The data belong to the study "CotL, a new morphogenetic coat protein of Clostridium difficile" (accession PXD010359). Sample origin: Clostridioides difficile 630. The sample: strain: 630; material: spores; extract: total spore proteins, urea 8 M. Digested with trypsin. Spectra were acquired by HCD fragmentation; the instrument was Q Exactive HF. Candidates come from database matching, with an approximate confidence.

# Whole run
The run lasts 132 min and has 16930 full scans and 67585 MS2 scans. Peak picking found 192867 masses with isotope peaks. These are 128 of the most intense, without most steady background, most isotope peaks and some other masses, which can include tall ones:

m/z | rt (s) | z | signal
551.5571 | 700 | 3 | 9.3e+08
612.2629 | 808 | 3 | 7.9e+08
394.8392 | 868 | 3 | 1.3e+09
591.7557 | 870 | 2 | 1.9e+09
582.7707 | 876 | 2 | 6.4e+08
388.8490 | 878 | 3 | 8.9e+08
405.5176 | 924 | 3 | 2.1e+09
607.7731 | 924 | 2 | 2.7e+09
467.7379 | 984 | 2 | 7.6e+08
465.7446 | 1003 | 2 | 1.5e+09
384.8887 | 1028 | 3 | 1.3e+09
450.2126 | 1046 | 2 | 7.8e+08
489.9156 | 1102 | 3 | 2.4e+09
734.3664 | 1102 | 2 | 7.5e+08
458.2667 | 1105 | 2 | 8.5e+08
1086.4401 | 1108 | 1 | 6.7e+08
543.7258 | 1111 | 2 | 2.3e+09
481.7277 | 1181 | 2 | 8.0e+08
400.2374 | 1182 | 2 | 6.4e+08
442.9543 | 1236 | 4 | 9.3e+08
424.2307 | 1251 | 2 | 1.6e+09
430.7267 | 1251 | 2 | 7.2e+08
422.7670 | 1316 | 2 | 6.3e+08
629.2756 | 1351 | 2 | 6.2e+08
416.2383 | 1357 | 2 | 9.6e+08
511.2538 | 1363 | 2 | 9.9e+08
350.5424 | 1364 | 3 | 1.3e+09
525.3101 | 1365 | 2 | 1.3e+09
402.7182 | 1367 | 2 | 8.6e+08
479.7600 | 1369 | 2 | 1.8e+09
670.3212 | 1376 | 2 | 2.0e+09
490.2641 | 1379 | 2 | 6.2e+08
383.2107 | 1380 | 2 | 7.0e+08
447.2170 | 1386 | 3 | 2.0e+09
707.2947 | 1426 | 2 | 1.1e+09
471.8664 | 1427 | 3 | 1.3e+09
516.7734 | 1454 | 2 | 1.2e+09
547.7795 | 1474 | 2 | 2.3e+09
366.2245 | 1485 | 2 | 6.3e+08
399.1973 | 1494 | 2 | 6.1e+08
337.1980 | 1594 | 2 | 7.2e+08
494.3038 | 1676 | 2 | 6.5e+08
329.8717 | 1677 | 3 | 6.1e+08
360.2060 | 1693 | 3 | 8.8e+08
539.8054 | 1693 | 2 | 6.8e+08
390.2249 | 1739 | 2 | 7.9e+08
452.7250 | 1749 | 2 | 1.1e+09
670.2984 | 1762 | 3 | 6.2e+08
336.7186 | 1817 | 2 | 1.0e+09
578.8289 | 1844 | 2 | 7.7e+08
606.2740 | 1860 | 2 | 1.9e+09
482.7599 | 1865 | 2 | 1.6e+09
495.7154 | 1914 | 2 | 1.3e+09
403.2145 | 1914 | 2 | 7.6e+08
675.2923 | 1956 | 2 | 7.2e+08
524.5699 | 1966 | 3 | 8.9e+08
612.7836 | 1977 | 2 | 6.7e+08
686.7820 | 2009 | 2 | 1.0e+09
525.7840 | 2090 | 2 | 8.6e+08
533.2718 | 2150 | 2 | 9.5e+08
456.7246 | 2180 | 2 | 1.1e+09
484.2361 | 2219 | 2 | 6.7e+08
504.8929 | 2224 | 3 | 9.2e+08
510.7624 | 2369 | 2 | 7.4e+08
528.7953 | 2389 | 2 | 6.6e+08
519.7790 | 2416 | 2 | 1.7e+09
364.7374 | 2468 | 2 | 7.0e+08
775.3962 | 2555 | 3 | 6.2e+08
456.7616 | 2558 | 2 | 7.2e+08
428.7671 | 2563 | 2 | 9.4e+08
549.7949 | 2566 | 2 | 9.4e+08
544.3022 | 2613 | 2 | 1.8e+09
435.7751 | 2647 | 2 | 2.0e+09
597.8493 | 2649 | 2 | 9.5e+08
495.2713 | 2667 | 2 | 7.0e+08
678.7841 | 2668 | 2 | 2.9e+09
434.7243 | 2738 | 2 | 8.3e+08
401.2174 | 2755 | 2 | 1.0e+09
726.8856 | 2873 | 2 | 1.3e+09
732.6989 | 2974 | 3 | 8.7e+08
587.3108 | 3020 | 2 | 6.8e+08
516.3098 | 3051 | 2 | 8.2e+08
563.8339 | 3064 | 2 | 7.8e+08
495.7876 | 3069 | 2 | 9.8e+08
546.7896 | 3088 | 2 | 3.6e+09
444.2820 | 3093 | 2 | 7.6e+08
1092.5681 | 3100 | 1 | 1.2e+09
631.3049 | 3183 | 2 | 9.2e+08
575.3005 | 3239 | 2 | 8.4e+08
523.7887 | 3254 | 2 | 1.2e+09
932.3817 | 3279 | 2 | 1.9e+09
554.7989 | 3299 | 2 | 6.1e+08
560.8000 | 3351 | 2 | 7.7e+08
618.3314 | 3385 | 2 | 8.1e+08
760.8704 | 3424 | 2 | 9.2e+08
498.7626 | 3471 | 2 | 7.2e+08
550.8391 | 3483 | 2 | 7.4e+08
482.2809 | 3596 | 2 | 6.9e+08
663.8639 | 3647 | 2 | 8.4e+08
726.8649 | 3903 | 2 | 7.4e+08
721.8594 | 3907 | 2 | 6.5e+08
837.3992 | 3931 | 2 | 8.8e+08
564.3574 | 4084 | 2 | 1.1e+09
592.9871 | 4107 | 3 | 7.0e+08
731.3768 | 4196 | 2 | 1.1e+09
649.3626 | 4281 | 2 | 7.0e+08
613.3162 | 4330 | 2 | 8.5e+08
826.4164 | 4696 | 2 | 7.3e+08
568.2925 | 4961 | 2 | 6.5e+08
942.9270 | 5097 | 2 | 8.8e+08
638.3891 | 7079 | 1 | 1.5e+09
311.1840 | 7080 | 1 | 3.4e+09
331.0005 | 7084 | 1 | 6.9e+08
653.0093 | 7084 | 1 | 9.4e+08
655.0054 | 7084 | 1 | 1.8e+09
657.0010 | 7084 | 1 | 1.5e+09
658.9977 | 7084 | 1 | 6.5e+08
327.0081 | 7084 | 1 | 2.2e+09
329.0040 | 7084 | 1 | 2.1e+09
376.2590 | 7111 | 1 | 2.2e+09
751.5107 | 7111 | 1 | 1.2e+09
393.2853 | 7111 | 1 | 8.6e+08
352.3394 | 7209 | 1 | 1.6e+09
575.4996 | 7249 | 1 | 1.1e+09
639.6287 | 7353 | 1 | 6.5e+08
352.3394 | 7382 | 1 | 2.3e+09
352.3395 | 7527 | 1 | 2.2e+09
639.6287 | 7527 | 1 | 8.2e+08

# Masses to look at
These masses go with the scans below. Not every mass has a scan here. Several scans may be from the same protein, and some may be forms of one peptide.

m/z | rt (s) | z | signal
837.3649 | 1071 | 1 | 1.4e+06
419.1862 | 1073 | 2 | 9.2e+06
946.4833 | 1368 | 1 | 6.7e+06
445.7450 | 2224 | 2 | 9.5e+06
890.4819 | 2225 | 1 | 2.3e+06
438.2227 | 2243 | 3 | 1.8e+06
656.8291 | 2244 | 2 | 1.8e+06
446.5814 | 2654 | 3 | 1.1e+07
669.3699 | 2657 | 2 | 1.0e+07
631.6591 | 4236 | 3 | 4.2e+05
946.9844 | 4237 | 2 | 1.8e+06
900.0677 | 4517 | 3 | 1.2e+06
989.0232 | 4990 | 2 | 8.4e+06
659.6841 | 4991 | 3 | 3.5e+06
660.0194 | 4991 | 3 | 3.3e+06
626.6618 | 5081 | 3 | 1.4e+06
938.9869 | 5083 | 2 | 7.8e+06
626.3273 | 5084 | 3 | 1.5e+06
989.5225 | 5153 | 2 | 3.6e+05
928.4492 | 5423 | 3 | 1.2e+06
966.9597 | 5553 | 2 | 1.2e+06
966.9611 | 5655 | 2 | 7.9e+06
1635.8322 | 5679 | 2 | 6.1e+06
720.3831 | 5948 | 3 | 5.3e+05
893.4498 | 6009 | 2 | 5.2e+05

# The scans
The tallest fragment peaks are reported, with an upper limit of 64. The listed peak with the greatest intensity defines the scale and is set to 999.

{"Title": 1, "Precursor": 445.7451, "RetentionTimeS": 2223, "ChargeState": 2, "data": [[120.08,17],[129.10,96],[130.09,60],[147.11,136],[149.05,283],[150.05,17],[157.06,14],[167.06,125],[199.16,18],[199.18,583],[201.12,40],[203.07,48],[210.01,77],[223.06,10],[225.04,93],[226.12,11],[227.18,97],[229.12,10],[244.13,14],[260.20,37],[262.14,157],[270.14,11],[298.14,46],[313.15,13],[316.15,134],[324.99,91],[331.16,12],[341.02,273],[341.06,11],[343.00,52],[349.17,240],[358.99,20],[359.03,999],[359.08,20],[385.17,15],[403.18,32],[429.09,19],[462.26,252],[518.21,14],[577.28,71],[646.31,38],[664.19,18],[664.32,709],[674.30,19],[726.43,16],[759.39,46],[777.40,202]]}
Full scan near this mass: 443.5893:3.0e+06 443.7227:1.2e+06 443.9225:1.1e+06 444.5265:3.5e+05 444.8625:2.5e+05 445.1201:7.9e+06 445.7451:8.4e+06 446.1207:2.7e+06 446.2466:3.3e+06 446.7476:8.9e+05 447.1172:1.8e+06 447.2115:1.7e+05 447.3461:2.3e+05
Peaks accounted for:
129.10 → y1-H2O
130.09 → y1-NH3
147.11 → y1
199.18 → a2
201.12 → internal-LS
203.07 → internal-SD
227.18 → b2
229.12 → internal-DL
244.13 → y2-H2O
262.14 → y2
298.14 → internal-LSD-H2O
316.15 → internal-LSD
331.16 → y3-H2O
349.17 → y3
403.18 → internal-SDLS
462.26 → y4
577.28 → y5
646.31 → y6-H2O
664.32 → y6
759.39 → y7-H2O
777.40 → y7
Sequence: LLSDLSDK
Reliability: secure, 99%

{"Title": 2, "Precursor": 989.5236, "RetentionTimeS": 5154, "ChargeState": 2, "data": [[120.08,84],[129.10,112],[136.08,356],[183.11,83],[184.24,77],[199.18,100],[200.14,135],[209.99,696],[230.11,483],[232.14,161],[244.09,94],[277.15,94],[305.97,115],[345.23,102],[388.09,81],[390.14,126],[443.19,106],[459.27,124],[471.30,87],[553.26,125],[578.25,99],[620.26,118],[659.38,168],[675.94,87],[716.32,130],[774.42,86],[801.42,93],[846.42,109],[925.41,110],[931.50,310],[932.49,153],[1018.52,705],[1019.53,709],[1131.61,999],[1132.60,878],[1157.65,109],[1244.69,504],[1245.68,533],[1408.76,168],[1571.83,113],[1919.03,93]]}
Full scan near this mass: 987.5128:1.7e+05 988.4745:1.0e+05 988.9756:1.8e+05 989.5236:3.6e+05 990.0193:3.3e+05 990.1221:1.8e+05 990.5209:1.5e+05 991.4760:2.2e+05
Peaks accounted for:
136.08 → Imm-Y
199.18 → a2
232.14 → y2
277.15 → internal-YI
345.23 → y3
459.27 → y4
553.26 → b5-NH3
659.38 → y6
716.32 → b6-NH3
846.42 → b7
931.50 → y9
932.49 → y17^2+
1018.52 → y10
1019.53 → y10 isotope
1131.61 → y11
1244.69 → y12
Sequence: LLDNNYILSSANSINIGR with an M+1 precursor
Reliability: probable, 85%
Not ruled out: LLDNNYILSSAN(deam)SINIGR [outside chance, 15%]
The extra dalton could be deamidation or an isotope peak.

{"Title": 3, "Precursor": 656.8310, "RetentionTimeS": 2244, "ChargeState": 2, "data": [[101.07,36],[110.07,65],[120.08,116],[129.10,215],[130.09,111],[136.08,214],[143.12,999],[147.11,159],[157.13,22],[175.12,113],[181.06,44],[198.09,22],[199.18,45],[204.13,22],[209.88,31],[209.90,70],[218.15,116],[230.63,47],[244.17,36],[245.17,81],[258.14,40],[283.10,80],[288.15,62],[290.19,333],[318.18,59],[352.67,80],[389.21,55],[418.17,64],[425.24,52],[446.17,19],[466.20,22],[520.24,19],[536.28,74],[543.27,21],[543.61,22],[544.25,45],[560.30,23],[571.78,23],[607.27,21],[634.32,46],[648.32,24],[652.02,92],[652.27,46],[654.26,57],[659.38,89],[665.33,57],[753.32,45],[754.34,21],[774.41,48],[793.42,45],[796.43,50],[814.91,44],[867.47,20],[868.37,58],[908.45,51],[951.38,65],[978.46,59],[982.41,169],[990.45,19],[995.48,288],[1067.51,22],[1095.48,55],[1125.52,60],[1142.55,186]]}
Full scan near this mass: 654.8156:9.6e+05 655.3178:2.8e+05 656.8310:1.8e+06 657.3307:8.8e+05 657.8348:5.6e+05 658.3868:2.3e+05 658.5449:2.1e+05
Peaks accounted for:
101.07 → Imm-Q
120.08 → Imm-F
129.10 → y1-H2O
130.09 → y1-NH3
143.12 → a1
147.11 → y1
258.14 → y2-NH3
290.19 → a2
318.18 → b2
389.21 → y3
520.24 → b4
536.28 → y4
571.78 → y9^2+
648.32 → precursor-NH3^2+
665.33 → y5
793.42 → y6
908.45 → y7
978.46 → y8-NH3
995.48 → y8
1125.52 → y9-NH3
1142.55 → y9
Sequence: (cam)-IFSDKEFNQK
Reliability: probable, 85%

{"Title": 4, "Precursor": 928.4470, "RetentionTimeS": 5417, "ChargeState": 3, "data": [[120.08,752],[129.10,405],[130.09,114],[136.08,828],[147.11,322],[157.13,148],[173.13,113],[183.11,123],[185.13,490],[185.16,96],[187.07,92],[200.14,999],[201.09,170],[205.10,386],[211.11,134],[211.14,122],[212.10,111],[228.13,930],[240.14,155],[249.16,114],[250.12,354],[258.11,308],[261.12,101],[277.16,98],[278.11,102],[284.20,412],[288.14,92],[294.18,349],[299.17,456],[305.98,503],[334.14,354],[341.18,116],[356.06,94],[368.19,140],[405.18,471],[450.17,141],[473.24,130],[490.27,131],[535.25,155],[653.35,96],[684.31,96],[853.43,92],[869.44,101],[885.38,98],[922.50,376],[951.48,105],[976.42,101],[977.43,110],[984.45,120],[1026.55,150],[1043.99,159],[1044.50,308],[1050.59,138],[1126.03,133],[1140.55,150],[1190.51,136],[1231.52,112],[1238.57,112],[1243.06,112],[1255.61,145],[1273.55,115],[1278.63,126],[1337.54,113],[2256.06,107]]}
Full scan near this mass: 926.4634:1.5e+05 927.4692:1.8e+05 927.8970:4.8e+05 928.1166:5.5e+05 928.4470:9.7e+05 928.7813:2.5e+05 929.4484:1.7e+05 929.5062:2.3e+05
Peaks accounted for:
120.08 → Imm-F
129.10 → y1-H2O
130.09 → y1-NH3
136.08 → Imm-Y
147.11 → y1
157.13 → internal-LA-CO
185.13 → internal-LA
187.07 → internal-GE
200.14 → a2
211.11 → b2-NH3
228.13 → b2
277.16 → y2-NH3
294.18 → y2
299.17 → b3
368.19 → b4-H2O
490.27 → y4-NH3
869.44 → y15^2+
922.50 → y8
1043.99 → y18^2+
1044.50 → y18^2+ isotope
1050.59 → y9
Sequence: NLASFYGEYSNEEEVKSTINNVFK with an M+1 precursor
Reliability: probable, 85%
Not ruled out: NLASFYGEYSN(deam)EEEVKSTINNVFK [outside chance, 5%]
The extra dalton could be deamidation or an isotope peak.

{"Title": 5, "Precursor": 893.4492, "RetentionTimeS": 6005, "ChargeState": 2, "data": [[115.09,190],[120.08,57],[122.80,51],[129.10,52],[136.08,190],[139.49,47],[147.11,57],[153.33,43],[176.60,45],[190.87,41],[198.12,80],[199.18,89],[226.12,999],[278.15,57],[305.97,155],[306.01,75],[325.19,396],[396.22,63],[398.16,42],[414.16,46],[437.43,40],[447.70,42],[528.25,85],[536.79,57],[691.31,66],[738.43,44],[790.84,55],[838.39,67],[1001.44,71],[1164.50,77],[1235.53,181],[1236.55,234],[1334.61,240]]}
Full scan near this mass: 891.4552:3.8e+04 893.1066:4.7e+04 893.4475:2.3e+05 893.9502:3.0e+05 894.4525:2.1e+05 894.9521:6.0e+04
Peaks accounted for:
120.08 → Imm-F
129.10 → y1-H2O
136.08 → Imm-Y
147.11 → y1
199.18 → a2
278.15 → y2
325.19 → internal-PQV
396.22 → internal-PQVA
414.16 → internal-YSY
528.25 → y4
691.31 → y5
838.39 → y6
1001.44 → y7
1164.50 → y8
1235.53 → y9
1236.55 → y9 isotope
1334.61 → y10
Sequence: LLPQVAYYFYSYMK
Reliability: secure, 99%

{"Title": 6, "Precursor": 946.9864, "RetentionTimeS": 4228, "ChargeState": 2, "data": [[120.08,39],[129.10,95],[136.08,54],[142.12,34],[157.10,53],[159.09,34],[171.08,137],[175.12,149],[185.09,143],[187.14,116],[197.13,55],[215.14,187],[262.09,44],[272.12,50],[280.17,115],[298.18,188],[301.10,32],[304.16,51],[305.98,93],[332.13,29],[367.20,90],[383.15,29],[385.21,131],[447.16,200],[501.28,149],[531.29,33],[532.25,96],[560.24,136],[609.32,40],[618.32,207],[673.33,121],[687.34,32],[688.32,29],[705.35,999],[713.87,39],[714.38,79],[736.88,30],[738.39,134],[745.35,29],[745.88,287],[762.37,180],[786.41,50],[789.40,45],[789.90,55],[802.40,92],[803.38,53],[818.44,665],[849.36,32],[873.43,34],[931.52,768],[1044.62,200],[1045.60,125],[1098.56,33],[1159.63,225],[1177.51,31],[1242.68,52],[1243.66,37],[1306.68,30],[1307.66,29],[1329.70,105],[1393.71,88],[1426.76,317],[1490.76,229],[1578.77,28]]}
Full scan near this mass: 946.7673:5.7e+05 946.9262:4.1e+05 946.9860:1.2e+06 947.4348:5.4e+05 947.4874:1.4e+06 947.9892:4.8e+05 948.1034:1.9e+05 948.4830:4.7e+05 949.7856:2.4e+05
Peaks accounted for:
157.10 → internal-SP-CO
175.12 → y1
185.09 → internal-SP
187.14 → a2
197.13 → b2-H2O
215.14 → b2
272.12 → internal-SPS
298.18 → b3-H2O
304.16 → y2
332.13 → internal-PSM(ox)
385.21 → b4-H2O
447.16 → internal-PSM(ox)D
531.29 → y4
560.24 → internal-PSM(ox)DI
618.32 → y5
673.33 → internal-PSM(ox)DIL
687.34 → y6-H2O
688.32 → y6-NH3
705.35 → y6
736.88 → y13-H2O^2+
745.88 → y13^2+
789.40 → y14^2+
789.90 → y14^2+ isotope
818.44 → y7
849.36 → b8
931.52 → y8
1044.62 → y9
1159.63 → y10
1242.68 → y11-CH4SO
1306.68 → y11
1329.70 → y12-CH4SO
1393.71 → y12
1426.76 → y13-CH4SO
1490.76 → y13
Sequence: LTTSPSM(ox)DILISSNLER
Reliability: secure, 99%

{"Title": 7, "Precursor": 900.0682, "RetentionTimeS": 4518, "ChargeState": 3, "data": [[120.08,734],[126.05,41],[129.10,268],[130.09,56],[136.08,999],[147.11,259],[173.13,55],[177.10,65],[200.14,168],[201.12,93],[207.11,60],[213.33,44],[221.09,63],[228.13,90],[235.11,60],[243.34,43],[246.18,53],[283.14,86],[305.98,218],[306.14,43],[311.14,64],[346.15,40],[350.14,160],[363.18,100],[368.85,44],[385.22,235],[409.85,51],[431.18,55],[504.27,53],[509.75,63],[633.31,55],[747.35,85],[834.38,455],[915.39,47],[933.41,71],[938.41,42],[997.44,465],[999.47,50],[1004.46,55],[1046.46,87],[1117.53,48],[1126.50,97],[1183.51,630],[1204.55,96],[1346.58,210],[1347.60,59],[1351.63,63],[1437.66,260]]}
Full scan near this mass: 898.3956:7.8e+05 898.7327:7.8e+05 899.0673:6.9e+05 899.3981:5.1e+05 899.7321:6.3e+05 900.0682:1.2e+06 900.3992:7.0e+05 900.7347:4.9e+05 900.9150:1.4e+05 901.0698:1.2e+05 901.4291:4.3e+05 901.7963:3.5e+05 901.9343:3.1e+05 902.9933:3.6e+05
Peaks accounted for:
120.08 → Imm-F
129.10 → y1-H2O
130.09 → y1-NH3
136.08 → Imm-Y
147.11 → y1
173.13 → a2
200.14 → internal-NL-CO
201.12 → b2
207.11 → internal-SF-CO
221.09 → internal-YG
228.13 → internal-NL
235.11 → internal-SF
246.18 → y2
283.14 → internal-FY-CO
306.14 → internal-ASF
311.14 → internal-FY
350.14 → internal-YGE
431.18 → b4
504.27 → y4
633.31 → y5
747.35 → y6
834.38 → y7
915.39 → b8-H2O
933.41 → b8
997.44 → y8
1117.53 → b10
1126.50 → y9
1183.51 → y10
1204.55 → b11
1346.58 → y11
1351.63 → b12
Sequence: ISDDMEKNLASFYGEYSNEEEVK with an M+1 precursor
Reliability: secure, 99%

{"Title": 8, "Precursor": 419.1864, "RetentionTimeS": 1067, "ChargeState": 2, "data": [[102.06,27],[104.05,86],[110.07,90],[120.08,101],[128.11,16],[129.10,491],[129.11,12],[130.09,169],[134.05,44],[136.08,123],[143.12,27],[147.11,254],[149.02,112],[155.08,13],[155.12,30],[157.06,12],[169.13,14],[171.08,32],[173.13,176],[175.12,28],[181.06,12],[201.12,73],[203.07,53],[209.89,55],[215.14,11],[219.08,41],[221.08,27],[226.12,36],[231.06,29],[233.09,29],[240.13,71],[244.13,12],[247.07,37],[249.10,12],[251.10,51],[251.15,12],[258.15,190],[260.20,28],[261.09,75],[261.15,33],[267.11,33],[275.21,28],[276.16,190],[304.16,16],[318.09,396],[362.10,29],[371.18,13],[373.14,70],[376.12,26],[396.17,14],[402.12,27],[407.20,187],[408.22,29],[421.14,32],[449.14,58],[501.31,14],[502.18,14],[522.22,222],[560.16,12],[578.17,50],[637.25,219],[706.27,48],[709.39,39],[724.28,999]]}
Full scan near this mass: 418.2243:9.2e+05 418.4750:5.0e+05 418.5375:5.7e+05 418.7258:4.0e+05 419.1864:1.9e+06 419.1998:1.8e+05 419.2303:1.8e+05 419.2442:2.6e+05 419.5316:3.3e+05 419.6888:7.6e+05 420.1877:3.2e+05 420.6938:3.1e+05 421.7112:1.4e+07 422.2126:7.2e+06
Peaks accounted for:
102.06 → Imm-E
104.05 → Imm-M
129.10 → y1-H2O
130.09 → y1-NH3
147.11 → y1
173.13 → a2
201.12 → b2
203.07 → internal-SD
219.08 → internal-DM-CO
231.06 → internal-DD
233.09 → internal-ME-CO
247.07 → internal-DM
258.15 → y2-H2O
261.09 → internal-ME
276.16 → y2
318.09 → internal-SDD
362.10 → internal-DDM
376.12 → internal-DME
407.20 → y3
449.14 → internal-SDDM
522.22 → y4
637.25 → y5
706.27 → y6-H2O
724.28 → y6
Sequence: ISDDMEK
Reliability: secure, 99%

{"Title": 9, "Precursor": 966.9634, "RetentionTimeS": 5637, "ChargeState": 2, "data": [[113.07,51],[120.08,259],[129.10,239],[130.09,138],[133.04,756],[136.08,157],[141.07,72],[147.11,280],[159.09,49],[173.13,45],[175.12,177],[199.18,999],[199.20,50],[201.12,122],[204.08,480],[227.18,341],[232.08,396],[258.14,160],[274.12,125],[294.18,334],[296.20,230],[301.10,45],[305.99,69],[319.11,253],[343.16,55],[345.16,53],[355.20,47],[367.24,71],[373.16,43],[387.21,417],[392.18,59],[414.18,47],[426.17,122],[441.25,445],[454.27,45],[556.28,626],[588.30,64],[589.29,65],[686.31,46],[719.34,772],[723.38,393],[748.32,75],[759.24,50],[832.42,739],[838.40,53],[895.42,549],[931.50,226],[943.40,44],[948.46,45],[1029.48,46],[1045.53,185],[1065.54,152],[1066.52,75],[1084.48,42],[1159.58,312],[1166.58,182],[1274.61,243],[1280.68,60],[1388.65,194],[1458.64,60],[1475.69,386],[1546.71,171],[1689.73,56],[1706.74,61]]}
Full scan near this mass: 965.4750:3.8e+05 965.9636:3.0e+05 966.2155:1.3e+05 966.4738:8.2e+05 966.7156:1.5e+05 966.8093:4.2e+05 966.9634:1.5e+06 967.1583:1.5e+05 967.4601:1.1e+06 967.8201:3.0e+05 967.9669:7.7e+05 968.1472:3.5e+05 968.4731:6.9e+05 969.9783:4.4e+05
Peaks accounted for:
120.08 → Imm-F
129.10 → y1-H2O
130.09 → y1-NH3
133.04 → Imm-C(cam)
136.08 → Imm-Y
147.11 → y1
199.18 → a2
204.08 → internal-C(cam)A-CO
227.18 → b2
232.08 → internal-C(cam)A
274.12 → internal-IC(cam)
294.18 → y2
301.10 → internal-C(cam)AS-H2O
319.11 → internal-C(cam)AS
345.16 → internal-IC(cam)A
387.21 → b3
392.18 → internal-LYD
426.17 → internal-YDF
441.25 → y3
556.28 → y4
686.31 → y11-NH3^2+
719.34 → y5
832.42 → y6
931.50 → y7
1045.53 → y8
1084.48 → b10-NH3
1159.58 → y9
1274.61 → y10
1388.65 → y11
1458.64 → y12-NH3
1475.69 → y12
1546.71 → y13
1689.73 → y14-NH3
1706.74 → y14
Sequence: LIC(cam)ASNDNNVLYDFFK
Reliability: secure, 99%

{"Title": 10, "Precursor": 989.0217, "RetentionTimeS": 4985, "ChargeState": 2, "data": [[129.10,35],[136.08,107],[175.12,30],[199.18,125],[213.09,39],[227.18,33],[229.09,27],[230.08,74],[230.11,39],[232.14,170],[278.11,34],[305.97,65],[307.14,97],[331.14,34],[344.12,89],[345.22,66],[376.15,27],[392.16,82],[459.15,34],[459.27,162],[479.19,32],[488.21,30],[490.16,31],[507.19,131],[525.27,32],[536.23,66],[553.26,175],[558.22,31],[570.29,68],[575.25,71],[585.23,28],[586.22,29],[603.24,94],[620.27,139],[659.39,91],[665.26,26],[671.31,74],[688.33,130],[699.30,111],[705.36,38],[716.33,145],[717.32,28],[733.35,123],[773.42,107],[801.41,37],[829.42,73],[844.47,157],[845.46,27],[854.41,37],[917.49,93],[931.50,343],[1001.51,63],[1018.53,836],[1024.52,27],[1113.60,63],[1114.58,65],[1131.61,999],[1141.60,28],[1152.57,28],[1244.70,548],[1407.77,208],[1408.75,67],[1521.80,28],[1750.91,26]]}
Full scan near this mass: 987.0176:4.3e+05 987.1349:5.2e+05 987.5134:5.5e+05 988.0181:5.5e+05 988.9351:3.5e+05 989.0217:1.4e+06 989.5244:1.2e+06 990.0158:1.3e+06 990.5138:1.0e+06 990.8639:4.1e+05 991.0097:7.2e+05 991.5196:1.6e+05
Peaks accounted for:
136.08 → Imm-Y
175.12 → y1
199.18 → a2
227.18 → b2
229.09 → internal-NN
230.08 → internal-DN
232.14 → y2
278.11 → internal-NY
344.12 → internal-DNN
345.22 → y3
392.16 → internal-NNY
459.27 → y4
507.19 → internal-DNNY
553.26 → b5-NH3
570.29 → b5
659.39 → y6
705.36 → a6
716.33 → b6-NH3
733.35 → b6
773.42 → y7
829.42 → b7-NH3
844.47 → y8
931.50 → y9
1001.51 → y10-NH3
1018.53 → y10
1113.60 → y11-H2O
1114.58 → y11-NH3
1131.61 → y11
1244.70 → y12
1407.77 → y13
1521.80 → y14
Sequence: LLDNNYILSSANSINIGR
Reliability: secure, 99%

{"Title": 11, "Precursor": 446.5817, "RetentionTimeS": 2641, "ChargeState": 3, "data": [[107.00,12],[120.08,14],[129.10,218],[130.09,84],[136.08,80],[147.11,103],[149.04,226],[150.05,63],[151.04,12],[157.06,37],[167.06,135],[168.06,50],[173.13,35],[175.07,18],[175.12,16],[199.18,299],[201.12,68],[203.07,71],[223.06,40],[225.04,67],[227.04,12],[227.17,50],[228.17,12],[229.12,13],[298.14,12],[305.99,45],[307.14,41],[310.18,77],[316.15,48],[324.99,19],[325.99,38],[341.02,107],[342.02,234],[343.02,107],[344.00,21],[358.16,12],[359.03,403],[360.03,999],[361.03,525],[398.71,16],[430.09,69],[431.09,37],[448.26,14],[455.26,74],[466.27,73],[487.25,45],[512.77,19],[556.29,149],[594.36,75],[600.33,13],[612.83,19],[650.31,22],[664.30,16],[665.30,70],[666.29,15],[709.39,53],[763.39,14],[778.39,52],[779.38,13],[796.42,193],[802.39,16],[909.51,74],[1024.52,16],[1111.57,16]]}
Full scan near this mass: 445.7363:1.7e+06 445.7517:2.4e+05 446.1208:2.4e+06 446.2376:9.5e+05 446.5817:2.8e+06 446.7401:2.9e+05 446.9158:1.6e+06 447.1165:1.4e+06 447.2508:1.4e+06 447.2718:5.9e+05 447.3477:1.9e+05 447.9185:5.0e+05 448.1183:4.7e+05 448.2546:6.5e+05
Relative to scan 1, this peptide measures about 447.25 Da heavier. The peaks in common include scan 1's b2 and y1. Moved by the same mass: scan 1's y2 to 709.39 (y6 here), y3 to 796.42 (y7 here), y4 to 909.51 (y8 here), y5 to 1024.52 (y9 here), y6 to 1111.57 (y10 here).
Peaks accounted for:
129.10 → y1-H2O
130.09 → y1-NH3
136.08 → Imm-Y
147.11 → y1
199.18 → a2
227.17 → b2
298.14 → internal-LSD-H2O
310.18 → y2
316.15 → internal-LSD
398.71 → y7^2+
448.26 → y4-H2O
455.26 → y8^2+
466.27 → y4
512.77 → y9^2+
556.29 → y10^2+
594.36 → y5
612.83 → y11^2+
709.39 → y6
779.38 → y7-NH3
796.42 → y7
909.51 → y8
1024.52 → y9
1111.57 → y10
Sequence: LLSDLSDKGVYK
Reliability: secure, 99%

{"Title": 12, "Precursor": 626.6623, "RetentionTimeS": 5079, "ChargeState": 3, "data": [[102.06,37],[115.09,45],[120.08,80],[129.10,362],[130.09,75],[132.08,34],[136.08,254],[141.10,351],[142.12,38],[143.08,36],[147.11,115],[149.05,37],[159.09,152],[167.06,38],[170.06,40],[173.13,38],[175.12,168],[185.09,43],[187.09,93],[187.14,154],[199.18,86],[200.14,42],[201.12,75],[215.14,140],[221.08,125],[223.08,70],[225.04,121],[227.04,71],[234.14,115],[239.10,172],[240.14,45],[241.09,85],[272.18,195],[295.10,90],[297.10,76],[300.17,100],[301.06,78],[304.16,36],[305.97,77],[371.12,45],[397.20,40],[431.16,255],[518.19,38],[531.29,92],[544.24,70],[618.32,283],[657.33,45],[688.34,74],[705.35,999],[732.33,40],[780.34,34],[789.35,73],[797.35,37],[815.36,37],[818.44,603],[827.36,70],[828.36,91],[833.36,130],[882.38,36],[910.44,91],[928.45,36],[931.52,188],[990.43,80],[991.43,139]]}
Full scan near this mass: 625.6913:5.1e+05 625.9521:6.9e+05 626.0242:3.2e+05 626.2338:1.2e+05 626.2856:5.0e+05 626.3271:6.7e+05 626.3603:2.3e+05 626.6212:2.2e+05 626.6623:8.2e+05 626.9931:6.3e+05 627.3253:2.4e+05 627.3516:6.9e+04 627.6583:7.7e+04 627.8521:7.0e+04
Peaks accounted for:
102.06 → Imm-E
175.12 → y1
187.14 → a2
215.14 → b2
304.16 → y2
431.16 → internal-PSMD
531.29 → y4
544.24 → internal-PSMDI
618.32 → y5
657.33 → internal-PSMDIL
705.35 → y6
815.36 → b8-H2O
818.44 → y7
833.36 → b8
928.45 → b9-H2O
931.52 → y8
Sequence: LTTSPSMDILISSNLER with an M+1 precursor
Reliability: secure, 99%

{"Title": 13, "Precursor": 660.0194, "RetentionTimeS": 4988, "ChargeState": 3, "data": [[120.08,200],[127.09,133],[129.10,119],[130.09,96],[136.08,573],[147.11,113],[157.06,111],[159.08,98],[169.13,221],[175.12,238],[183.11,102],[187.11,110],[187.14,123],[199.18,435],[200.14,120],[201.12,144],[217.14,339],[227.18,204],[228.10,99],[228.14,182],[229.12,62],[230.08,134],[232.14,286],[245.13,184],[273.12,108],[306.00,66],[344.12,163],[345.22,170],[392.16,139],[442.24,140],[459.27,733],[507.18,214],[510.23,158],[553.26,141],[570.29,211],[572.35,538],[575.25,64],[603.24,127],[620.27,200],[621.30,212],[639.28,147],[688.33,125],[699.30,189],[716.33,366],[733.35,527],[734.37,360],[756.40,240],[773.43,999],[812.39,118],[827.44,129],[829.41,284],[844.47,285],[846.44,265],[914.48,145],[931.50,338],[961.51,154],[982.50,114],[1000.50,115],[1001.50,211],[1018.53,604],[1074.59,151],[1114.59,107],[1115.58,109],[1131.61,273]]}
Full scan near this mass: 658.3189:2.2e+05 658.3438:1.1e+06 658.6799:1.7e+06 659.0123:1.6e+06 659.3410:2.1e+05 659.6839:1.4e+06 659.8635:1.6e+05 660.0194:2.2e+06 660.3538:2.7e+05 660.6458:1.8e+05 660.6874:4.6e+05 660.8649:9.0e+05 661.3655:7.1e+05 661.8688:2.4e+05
Peaks accounted for:
136.08 → Imm-Y
159.08 → internal-SA
175.12 → y1
183.11 → internal-LS-H2O
199.18 → a2
200.14 → internal-IN-CO
201.12 → internal-LS
227.18 → b2
228.14 → internal-IN
229.12 → internal-LD
230.08 → internal-DN
232.14 → y2
273.12 → internal-SAN
344.12 → internal-DNN
345.22 → y3
392.16 → internal-NNY
442.24 → y4-NH3
459.27 → y4
507.18 → internal-DNNY
553.26 → b5-NH3
570.29 → b5
572.35 → y5
716.33 → b6-NH3
733.35 → b6
756.40 → y7-NH3
773.43 → y7
827.44 → y8-NH3
829.41 → b7-NH3
844.47 → y8
846.44 → b7
914.48 → y9-NH3
931.50 → y9
1001.50 → y10-NH3
1018.53 → y10
1114.59 → y11-NH3
1115.58 → b10-H2O
1131.61 → y11
Sequence: LLDNNYILSSANSINIGR with an M+1 precursor
Reliability: secure, 99%

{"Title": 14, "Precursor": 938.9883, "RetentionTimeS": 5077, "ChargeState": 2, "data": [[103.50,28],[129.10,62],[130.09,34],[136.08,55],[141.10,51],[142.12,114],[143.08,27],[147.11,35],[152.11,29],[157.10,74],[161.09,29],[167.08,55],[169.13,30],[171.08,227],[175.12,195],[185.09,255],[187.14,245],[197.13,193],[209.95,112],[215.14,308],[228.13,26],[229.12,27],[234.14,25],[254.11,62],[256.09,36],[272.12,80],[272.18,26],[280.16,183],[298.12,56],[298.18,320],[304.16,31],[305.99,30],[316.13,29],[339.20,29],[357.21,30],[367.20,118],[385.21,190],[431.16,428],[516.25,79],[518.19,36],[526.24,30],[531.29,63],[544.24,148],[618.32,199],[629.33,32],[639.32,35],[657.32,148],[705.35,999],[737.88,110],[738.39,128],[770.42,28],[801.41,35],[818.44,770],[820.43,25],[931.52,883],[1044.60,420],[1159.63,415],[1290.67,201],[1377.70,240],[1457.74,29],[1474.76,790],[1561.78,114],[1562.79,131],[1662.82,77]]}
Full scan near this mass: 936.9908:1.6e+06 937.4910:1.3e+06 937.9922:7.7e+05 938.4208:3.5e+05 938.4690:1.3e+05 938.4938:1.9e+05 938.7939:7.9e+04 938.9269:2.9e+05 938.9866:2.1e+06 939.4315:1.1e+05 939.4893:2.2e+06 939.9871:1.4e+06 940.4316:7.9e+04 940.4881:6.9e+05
Compared with scan 6, this peptide measures about 16.00 Da lighter. Recurring here: that scan's y2, y4, y5, y6, y7, y8, y9 and y10. Moved by the same mass, divided by the ion's charge: scan 6's y11 to 1290.67, y12 to 1377.70, y13 to 1474.76, y13^2+ to 737.88.
Peaks accounted for:
157.10 → internal-SP-CO
167.08 → internal-SP-H2O
175.12 → y1
185.09 → internal-SP
187.14 → a2
197.13 → b2-H2O
215.14 → b2
228.13 → internal-NL
229.12 → internal-DI
254.11 → internal-SPS-H2O
272.12 → internal-SPS
298.12 → internal-PSM-H2O
298.18 → b3-H2O
304.16 → y2
316.13 → internal-PSM
385.21 → b4-H2O
431.16 → internal-PSMD
531.29 → y4
544.24 → internal-PSMDI
618.32 → y5
657.32 → internal-PSMDIL
705.35 → y6
737.88 → y13^2+
801.41 → y7-NH3
818.44 → y7
931.52 → y8
1044.60 → y9
1159.63 → y10
1290.67 → y11
1377.70 → y12
1457.74 → y13-NH3
1474.76 → y13
1561.78 → y14
1562.79 → y14 isotope
1662.82 → y15
Sequence: LTTSPSMDILISSNLER
Reliability: secure, 99%

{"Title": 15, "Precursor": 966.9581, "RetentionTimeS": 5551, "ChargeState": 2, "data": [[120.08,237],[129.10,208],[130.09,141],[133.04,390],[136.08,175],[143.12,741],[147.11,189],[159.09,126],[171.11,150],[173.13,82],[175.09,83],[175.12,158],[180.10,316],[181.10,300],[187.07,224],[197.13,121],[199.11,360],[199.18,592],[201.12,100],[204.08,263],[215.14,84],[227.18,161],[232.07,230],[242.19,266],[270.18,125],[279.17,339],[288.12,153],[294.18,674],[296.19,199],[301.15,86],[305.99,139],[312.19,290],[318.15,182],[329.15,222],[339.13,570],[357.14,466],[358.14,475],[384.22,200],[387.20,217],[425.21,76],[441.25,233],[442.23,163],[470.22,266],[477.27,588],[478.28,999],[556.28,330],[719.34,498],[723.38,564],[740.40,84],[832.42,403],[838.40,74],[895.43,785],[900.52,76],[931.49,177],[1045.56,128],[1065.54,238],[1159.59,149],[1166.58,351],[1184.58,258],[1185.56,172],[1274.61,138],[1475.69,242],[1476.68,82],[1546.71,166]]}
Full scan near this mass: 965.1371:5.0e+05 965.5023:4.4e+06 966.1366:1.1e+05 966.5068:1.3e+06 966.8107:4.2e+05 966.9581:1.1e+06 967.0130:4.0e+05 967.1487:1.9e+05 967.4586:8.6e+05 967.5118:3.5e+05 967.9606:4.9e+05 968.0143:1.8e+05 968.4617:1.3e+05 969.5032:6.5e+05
Same precursor as scan 9. Recurring here: scan 9's y4, y5, y6, y7, y9, y10, y12 and y13.
Peaks accounted for:
120.08 → Imm-F
129.10 → y1-H2O
130.09 → y1-NH3
133.04 → Imm-C(cam)
136.08 → Imm-Y
147.11 → y1
199.18 → a2
227.18 → b2
294.18 → y2
387.20 → b3
441.25 → y3
556.28 → y4
719.34 → y5
832.42 → y6
931.49 → y7
1045.56 → y8
1159.59 → y9
1274.61 → y10
1475.69 → y12
1546.71 → y13
Sequence: LIC(cam)ASNDNNVLYDFFK
Reliability: secure, 99%

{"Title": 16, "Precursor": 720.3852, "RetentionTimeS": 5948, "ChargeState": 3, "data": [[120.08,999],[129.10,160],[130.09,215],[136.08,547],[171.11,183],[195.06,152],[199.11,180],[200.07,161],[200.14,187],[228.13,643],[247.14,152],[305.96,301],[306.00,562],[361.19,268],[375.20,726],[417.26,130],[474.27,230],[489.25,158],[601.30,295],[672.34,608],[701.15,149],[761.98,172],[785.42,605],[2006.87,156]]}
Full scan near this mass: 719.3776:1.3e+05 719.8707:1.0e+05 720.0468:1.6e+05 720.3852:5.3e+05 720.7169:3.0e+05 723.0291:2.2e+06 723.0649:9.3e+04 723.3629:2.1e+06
Peaks accounted for:
120.08 → Imm-F
129.10 → y1-H2O
130.09 → y1-NH3
136.08 → Imm-Y
171.11 → internal-PT-CO
199.11 → internal-PT
200.14 → a2
228.13 → b2
247.14 → internal-FV
361.19 → internal-NFV
375.20 → b3
474.27 → b4
601.30 → y5
672.34 → y6
785.42 → y7
Sequence: INFVVPTGNFGNILAGYYAK with an M+1 precursor
Reliability: probable, 90%

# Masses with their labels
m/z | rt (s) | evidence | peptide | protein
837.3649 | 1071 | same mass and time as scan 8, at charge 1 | ISDDMEK | thrC
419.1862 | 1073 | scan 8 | ISDDMEK | thrC
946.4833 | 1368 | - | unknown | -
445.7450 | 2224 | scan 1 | LLSDLSDK | thrC
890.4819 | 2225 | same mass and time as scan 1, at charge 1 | LLSDLSDK | thrC
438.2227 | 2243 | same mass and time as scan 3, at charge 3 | (cam)-IFSDKEFNQK | thrC
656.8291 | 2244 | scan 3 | (cam)-IFSDKEFNQK | thrC
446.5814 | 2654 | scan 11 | LLSDLSDKGVYK | thrC
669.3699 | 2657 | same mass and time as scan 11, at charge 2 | LLSDLSDKGVYK | thrC
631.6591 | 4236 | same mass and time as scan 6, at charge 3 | LTTSPSM(ox)DILISSNLER | thrC
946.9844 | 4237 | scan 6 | LTTSPSM(ox)DILISSNLER | thrC
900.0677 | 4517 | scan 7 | ISDDMEKNLASFYGEYSNEEEVK with an M+1 precursor | thrC
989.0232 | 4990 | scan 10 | LLDNNYILSSANSINIGR | thrC
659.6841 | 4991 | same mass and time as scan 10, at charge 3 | LLDNNYILSSANSINIGR | thrC
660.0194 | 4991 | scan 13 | LLDNNYILSSANSINIGR with an M+1 precursor | thrC
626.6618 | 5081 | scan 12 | LTTSPSMDILISSNLER with an M+1 precursor | thrC
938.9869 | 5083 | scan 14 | LTTSPSMDILISSNLER | thrC
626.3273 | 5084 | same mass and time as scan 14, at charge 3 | LTTSPSMDILISSNLER | thrC
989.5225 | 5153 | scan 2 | LLDNNYILSSANSINIGR with an M+1 precursor | thrC
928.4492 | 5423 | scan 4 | NLASFYGEYSNEEEVKSTINNVFK with an M+1 precursor | thrC
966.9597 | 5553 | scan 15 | LIC(cam)ASNDNNVLYDFFK | thrC
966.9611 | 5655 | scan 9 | LIC(cam)ASNDNNVLYDFFK | thrC
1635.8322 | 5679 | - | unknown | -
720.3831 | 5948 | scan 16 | INFVVPTGNFGNILAGYYAK with an M+1 precursor | thrC
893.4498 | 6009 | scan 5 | LLPQVAYYFYSYMK | thrC

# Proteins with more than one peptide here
- Scans 1, 2, 3, 4, 5, 6, 7, 8, 9, 10, 11, 12, 13, 14, 15 and 16: 11 peptides of Threonine synthase (thrC, Q185Q9). These scans cover residues 204-245, 258-277, 286-301, 313-329 and 345-387 of its 493 residues.